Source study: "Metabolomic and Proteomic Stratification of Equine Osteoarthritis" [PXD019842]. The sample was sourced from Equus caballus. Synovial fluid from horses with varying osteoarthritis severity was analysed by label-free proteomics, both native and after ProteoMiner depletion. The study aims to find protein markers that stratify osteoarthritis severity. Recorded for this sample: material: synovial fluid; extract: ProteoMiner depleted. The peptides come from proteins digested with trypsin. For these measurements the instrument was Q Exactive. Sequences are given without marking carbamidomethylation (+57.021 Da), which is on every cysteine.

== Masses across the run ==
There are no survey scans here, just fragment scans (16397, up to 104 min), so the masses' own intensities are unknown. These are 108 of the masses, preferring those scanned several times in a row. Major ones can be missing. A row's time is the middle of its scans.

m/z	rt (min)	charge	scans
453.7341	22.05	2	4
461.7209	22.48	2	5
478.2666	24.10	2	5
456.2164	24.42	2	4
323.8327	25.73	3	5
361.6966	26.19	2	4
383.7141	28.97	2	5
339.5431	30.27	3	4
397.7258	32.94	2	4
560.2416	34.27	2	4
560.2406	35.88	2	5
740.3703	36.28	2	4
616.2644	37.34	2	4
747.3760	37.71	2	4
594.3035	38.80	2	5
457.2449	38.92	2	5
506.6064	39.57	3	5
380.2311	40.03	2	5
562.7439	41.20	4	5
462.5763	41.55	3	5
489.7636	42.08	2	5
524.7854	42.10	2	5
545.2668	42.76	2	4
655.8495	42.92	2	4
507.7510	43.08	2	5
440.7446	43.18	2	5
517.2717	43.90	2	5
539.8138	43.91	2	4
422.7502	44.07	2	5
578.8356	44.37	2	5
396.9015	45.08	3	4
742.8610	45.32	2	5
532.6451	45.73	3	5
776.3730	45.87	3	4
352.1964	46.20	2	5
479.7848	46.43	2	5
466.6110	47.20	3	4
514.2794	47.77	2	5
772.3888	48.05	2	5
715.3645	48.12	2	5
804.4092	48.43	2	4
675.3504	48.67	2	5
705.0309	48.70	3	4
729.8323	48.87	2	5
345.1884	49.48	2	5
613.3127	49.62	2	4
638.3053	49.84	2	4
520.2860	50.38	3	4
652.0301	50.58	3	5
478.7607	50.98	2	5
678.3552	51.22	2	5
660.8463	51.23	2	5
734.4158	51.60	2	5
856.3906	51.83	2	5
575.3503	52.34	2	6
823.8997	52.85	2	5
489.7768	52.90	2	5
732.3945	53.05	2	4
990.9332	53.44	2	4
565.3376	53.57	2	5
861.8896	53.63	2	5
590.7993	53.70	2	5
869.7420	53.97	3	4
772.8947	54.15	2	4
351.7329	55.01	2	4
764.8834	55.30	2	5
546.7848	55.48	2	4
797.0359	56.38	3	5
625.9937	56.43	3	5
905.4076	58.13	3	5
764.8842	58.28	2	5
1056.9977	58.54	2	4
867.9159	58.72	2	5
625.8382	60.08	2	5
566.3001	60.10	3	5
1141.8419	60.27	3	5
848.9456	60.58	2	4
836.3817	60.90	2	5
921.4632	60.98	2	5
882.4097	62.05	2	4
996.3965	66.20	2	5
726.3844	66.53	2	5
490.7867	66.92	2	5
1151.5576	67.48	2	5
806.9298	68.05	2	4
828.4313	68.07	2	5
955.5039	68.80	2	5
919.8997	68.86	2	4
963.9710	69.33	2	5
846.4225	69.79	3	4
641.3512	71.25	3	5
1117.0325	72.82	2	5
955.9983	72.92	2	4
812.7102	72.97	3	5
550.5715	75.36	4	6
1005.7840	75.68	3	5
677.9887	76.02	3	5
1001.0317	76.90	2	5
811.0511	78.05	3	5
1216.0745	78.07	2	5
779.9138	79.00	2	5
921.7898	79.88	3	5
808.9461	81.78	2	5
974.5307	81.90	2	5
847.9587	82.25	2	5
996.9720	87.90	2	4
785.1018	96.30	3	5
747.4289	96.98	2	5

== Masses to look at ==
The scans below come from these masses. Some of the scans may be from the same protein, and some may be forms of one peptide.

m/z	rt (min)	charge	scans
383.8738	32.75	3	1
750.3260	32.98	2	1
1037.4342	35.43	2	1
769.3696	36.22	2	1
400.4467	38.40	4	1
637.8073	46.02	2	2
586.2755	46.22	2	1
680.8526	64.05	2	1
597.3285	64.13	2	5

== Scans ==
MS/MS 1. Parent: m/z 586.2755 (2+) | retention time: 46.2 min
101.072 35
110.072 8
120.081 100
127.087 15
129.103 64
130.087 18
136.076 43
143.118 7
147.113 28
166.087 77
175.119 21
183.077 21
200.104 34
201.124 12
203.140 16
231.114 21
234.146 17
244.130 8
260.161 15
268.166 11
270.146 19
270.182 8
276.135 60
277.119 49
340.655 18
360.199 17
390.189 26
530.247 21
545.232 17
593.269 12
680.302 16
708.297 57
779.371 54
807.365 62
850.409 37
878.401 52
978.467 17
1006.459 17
Ion assignments: Imm-F at 120.081, y(1) at 166.087, b(7) at 807.365, y(2)-H2O at 276.135, b(6) at 708.297, a(7) at 779.371, b(8) at 878.401, y(2)-NH3 at 277.119, Imm-Y at 136.076, a(8) at 850.409, Imm-Q at 101.072, int. AQ at 200.104, a(9) at 978.467, b(5) at 545.232, b(9) at 1006.459, a(6) at 680.302
ID: DSGREYVAQF - 99%

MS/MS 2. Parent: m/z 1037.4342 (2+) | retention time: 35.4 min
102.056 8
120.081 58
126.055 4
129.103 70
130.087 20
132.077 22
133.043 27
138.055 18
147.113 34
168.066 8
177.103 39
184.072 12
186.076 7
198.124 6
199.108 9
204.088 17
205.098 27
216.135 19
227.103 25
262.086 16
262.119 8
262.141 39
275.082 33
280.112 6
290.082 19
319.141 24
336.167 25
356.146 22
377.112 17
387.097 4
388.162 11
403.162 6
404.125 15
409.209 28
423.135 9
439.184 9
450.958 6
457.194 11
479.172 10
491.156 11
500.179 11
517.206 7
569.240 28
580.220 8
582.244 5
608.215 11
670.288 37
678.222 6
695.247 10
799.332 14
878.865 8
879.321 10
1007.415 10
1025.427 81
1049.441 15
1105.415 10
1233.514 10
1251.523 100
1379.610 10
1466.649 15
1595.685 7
Ion assignments: y(10) at 1251.523, y(8) at 1025.427, y(1)-H2O at 129.103, Imm-F at 120.081, a(2) at 177.103, y(2) at 262.141, y(5) at 670.288, y(1) at 147.113, int. NC at 275.082, y(4) at 569.240, y(3) at 409.209, b(2) at 205.098, Imm-C(cam) at 133.043, int. PE at 227.103, b(3) at 319.141, int. EPE at 356.146, y(1)-NH3 at 130.087, int. CE at 290.082, int. SK at 216.135, int. CES at 377.112, int. TC at 262.086, b(9) at 1049.441, int. NCE at 404.125, y(12) at 1466.649, y(6) at 799.332, b(5) at 608.215, int. PEET at 457.194, int. NCES at 491.156, b(4) at 479.172, y(8)-H2O at 1007.415, y(11) at 1379.610, b(6) at 695.247, y(10)-H2O at 1233.514, int. PE-CO at 199.108, int. CFD at 423.135, Imm-E at 102.056, int. FN at 262.119, a(5) at 580.220, y(13) at 1595.685, b(6)-NH3 at 678.222, int. SK-H2O at 198.124, int. PEPEE at 582.244
ID: GFNCESKPEPEETCFDK - 99%

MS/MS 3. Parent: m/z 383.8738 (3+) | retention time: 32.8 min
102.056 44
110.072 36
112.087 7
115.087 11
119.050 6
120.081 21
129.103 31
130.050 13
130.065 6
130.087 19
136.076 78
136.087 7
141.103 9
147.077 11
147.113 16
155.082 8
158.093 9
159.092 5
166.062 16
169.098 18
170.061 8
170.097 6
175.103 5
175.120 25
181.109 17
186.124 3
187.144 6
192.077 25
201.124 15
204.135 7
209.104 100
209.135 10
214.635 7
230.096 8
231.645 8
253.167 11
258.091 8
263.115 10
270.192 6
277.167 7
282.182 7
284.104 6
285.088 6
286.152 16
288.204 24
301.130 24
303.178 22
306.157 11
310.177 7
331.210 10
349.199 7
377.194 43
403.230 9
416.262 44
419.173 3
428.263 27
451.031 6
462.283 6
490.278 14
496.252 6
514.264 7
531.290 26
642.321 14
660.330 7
Ion assignments: b(2) at 209.104, Imm-E at 102.056, y(3) at 416.262, b(4) at 377.194, Imm-H at 110.072, y(4) at 531.290, y(2) at 303.178, a(2) at 181.109, y(2)-NH3 at 286.152, y(5)-H2O at 642.321, b(5) at 490.278, y(1)-NH3 at 130.050, b(3) at 306.157, y(1) at 147.077, Imm-R-NH3 at 112.087, a(4) at 349.199, int. PAL at 282.182, y(5) at 660.330, y(4)-NH3 at 514.264, a(5) at 462.283
ID: AHPALEDLRQ - 99%

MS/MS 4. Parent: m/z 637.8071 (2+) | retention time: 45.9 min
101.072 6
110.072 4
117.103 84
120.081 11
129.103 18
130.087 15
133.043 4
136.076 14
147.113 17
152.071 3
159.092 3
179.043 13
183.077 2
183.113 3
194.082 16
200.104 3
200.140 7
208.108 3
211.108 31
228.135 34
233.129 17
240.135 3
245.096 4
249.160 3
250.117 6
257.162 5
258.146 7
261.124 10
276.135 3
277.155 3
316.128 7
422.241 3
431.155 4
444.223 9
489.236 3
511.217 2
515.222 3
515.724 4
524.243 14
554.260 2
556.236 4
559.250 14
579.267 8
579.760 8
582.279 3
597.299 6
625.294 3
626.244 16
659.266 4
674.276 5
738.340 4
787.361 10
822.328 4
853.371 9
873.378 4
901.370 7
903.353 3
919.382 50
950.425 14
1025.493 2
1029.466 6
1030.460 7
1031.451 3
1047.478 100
Ion assignments: y(8) at 1047.478, b(2) at 228.135, b(2)-NH3 at 211.108, y(1)-H2O at 129.103, int. PY-CO at 233.129, y(1) at 147.113, int. PYLD(na)D at 626.244, y(1)-NH3 at 130.087, y(7) at 950.425, y(8)++ at 524.243, Imm-Y at 136.076, Imm-F at 120.081, y(6) at 787.361, int. PY at 261.124, b(7) at 853.371, y(9)-H2O++ at 579.267, y(9)-NH3++ at 579.760, y(2)-NH3 at 258.146, a(2) at 200.140, y(8)-NH3 at 1030.460, Imm-Q at 101.072, y(8)-H2O at 1029.466, y(2)-H2O at 257.162, y(5) at 674.276, y(8)-NH3++ at 515.724, b(6) at 738.340, int. YL-CO at 249.160, y(3) at 422.241, int. FQ at 276.135, int. YL at 277.155, int. PYLD(na) at 511.217
ID: VQPYLDDFQK and a sodium ion in place of a proton (+21.982 Da), position not fixed by the fragments - 90%

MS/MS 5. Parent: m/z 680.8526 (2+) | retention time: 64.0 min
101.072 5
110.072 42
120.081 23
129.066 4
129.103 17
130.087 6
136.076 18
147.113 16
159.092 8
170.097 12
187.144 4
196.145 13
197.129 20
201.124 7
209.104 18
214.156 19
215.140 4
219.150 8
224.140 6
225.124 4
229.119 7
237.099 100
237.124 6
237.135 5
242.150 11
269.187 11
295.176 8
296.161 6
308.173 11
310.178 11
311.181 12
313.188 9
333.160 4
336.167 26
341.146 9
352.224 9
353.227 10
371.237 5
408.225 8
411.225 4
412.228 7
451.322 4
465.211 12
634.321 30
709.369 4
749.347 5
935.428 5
Ion assignments: y(5) at 634.321, Imm-F at 120.081, a(2) at 214.156, y(1)-H2O at 129.103, y(1) at 147.113, b(2) at 242.150, int. PEN at 341.146, b(3) at 313.188, Imm-W at 159.092, b(3)-H2O at 295.176, y(3) at 408.225, y(1)-NH3 at 130.087, b(2)-H2O at 224.140, b(3)-NH3 at 296.161, y(6) at 749.347, a(1) at 101.072, y(7) at 935.428, b(2)-NH3 at 225.124, b(6)-H2O at 709.369
ID: QLALWDPENFK - 99%

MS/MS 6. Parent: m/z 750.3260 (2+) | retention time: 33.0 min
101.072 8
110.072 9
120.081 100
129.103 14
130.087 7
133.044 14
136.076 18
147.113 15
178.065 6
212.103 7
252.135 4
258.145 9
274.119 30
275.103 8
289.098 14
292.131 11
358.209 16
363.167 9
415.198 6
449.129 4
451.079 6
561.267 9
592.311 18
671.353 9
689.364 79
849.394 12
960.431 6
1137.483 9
Ion assignments: Imm-F at 120.081, y(6) at 689.364, b(3)-H2O at 274.119, Imm-Y at 136.076, y(5) at 592.311, y(1) at 147.113, y(1)-H2O at 129.103, Imm-C(cam) at 133.044, int. CQ at 289.098, y(7) at 849.394, b(3) at 292.131, y(2)-NH3 at 258.145, y(9) at 1137.483, b(4) at 363.167, Imm-Q at 101.072, y(1)-NH3 at 130.087, y(8)-NH3 at 960.431, int. PPGY at 415.198, int. PPG at 252.135, int. CQC at 449.129
ID: GSFACQCPPGYQK - 99%

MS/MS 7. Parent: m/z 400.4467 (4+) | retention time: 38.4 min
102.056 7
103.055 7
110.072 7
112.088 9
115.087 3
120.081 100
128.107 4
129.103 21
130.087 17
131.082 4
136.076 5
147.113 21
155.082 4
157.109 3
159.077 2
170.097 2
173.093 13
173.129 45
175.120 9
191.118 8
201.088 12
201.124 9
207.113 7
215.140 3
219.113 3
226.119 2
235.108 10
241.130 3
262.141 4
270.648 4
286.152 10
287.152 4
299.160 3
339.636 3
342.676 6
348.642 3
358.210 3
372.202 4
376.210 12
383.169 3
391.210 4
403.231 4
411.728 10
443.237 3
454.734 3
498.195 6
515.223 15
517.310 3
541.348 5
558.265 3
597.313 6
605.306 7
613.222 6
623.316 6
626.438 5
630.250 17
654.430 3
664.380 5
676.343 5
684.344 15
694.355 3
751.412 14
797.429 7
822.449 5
Ion assignments: Imm-F at 120.081, y(1)-H2O at 129.103, y(1) at 147.113, y(1)-NH3 at 130.087, b(5) at 630.250, b(4) at 515.223, y(6) at 751.412, y(6)++ at 376.210, b(2) at 286.152, y(7)++ at 411.728, int. SF at 235.108, Imm-R-NH3 at 112.088, int. FA-CO at 191.118, int. SF-CO at 207.113, Imm-E at 102.056, b(5)-NH3 at 613.222, b(4)-NH3 at 498.195, y(5) at 664.380, y(7) at 822.449, int. SFR at 391.210, a(3) at 372.202, y(2) at 262.141, int. AS-CO at 131.082, int. FA at 219.113, b(3)-NH3 at 383.169, y(4) at 517.310, int. AS at 159.077
ID: RENDDFASFRVDK - 99%
Probable co-eluting peptide: SLAELSGHLDR, 3+, precursor 399.88. Ions: y(1) at 175.120, b(2) at 201.124, y(3) at 403.231, y(5) at 597.313, y(6) at 684.344, y(7) at 797.429

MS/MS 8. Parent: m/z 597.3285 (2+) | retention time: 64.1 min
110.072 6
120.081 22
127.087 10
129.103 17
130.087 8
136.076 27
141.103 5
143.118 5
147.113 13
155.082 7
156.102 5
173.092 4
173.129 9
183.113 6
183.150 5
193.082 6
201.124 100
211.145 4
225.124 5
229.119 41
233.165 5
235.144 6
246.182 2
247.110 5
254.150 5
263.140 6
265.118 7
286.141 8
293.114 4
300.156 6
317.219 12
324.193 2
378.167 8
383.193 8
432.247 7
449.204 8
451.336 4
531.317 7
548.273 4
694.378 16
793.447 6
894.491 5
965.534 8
Ion assignments: a(2) at 201.124, b(2) at 229.119, Imm-Y at 136.076, y(1)-H2O at 129.103, y(6) at 694.378, y(1) at 147.113, y(3) at 317.219, int. YVDA at 449.204, int. YVD at 378.167, y(9) at 965.534, int. VDA at 286.141, y(1)-NH3 at 130.087, b(4)-H2O at 383.193, int. AT-H2O at 155.082, y(4) at 432.247, y(5) at 531.317, y(7) at 793.447, b(3) at 300.156, int. VY-CO at 235.144, int. VY at 263.140, y(8) at 894.491, int. AT at 173.092, y(2) at 246.182
ID: DLATVYVDAVK - 99%

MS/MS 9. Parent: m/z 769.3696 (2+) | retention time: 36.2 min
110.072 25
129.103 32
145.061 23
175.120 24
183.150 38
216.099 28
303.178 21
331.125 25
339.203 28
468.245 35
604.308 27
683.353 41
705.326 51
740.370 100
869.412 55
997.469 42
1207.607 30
Ion assignments: y(8) at 740.370, y(9) at 869.412, y(10) at 997.469, y(7) at 683.353, int. PLQE at 468.245, y(12) at 1207.607, b(3) at 216.099, int. PLQ at 339.203, y(12)++ at 604.308, b(4) at 331.125, y(1) at 175.120, b(2) at 145.061, y(3) at 303.178
ID: SGADPLQEGPGPEGAR - 99%

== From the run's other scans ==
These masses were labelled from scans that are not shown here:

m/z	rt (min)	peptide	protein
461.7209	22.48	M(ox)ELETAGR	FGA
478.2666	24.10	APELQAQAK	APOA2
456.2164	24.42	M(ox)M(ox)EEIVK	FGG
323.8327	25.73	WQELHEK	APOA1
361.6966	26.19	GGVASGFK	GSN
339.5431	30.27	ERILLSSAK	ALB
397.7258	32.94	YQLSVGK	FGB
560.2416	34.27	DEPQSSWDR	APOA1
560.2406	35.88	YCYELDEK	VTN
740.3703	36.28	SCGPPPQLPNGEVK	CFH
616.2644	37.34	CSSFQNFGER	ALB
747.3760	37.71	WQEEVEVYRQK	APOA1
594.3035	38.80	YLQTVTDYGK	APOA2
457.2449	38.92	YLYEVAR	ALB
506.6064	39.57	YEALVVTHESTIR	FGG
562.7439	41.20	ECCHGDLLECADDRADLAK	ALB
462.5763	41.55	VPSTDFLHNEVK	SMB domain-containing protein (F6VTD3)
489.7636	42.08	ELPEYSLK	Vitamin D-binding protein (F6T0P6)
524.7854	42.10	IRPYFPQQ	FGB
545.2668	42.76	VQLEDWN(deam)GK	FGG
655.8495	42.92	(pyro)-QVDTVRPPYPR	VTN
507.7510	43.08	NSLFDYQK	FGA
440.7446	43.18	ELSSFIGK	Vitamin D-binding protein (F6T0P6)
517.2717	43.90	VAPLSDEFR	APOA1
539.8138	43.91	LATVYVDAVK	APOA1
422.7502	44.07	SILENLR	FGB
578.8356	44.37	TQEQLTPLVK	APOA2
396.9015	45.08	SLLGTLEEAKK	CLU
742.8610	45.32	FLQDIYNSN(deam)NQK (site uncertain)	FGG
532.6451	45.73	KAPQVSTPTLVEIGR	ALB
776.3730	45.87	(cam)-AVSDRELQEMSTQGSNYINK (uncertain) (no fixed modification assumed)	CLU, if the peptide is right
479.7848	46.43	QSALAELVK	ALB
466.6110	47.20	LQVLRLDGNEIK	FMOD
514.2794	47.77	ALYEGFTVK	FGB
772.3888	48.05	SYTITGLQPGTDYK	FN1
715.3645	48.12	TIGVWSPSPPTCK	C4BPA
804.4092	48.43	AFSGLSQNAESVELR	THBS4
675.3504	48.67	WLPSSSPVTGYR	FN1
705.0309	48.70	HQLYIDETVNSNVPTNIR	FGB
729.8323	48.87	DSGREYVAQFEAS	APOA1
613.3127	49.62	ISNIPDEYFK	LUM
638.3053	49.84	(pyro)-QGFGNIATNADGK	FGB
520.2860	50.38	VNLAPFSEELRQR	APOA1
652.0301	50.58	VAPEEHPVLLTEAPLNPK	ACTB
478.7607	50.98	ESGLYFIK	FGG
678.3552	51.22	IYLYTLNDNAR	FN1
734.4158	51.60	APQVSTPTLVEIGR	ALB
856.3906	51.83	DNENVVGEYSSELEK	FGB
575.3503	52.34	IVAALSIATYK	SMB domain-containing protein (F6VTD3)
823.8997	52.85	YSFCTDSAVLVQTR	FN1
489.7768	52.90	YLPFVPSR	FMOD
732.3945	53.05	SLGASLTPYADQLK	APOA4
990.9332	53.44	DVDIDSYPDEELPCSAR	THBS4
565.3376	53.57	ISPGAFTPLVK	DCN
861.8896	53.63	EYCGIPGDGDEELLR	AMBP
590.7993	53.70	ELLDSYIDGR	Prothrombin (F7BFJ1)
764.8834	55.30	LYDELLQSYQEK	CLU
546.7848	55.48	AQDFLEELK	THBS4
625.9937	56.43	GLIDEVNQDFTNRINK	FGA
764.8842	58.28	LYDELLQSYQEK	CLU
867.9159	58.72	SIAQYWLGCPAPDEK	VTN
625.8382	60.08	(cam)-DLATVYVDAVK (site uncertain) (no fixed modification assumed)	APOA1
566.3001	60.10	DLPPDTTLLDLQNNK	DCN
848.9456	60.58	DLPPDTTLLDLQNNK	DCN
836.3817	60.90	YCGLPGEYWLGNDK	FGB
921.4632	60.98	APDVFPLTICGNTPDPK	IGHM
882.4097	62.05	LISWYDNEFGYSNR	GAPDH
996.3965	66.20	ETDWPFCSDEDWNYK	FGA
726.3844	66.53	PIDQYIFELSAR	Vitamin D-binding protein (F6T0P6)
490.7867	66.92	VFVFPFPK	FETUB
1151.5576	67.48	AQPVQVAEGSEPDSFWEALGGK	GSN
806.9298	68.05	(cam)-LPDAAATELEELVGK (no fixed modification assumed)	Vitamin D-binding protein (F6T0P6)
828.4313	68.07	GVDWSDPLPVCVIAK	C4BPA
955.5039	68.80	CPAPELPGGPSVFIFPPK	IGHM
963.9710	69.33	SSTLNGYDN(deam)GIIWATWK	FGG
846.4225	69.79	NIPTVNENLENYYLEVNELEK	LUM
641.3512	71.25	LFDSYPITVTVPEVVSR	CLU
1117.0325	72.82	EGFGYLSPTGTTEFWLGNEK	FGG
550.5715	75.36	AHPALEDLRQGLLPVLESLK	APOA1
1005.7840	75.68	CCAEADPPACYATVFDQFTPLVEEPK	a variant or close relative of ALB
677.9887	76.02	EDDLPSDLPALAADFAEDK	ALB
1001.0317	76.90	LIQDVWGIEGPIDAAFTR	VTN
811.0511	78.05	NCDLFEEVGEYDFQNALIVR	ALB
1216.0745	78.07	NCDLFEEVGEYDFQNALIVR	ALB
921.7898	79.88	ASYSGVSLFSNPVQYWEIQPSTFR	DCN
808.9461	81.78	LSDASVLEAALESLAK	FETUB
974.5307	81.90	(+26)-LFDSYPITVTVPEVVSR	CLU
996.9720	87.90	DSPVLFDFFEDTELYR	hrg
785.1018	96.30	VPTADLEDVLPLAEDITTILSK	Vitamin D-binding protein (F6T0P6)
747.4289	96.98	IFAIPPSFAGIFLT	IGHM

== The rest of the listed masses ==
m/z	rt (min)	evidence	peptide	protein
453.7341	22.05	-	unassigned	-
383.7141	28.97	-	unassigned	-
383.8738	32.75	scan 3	AHPALEDLRQ	APOA1
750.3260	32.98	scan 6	GSFACQCPPGYQK	EFEMP1
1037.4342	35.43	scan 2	GFNCESKPEPEETCFDK	FN1
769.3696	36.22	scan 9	SGADPLQEGPGPEGAR	CORO7
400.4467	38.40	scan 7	RENDDFASFRVDK	hrg
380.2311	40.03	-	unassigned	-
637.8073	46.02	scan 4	VQPYLDDFQK, carrying a sodium ion in place of a proton (+21.982 Da) at an undetermined site	APOA1
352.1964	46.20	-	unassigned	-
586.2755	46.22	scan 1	DSGREYVAQF	APOA1
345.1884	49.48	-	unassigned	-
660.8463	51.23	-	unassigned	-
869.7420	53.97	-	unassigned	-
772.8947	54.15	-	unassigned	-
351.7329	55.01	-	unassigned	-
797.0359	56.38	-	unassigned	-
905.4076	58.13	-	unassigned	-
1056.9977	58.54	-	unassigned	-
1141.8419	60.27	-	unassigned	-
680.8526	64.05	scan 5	QLALWDPENFK	CORO1B
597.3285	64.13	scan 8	DLATVYVDAVK	APOA1
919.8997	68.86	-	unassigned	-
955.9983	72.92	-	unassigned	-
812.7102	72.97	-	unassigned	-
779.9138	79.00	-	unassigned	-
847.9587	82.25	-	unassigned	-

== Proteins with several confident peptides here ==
- Scans 1, 3, 4 and 8: 4 peptides of Apolipoprotein A-I (APOA1, A0A9L0RR06). These scans cover residues 36-56, 120-129 and 215-224 of its 251 residues.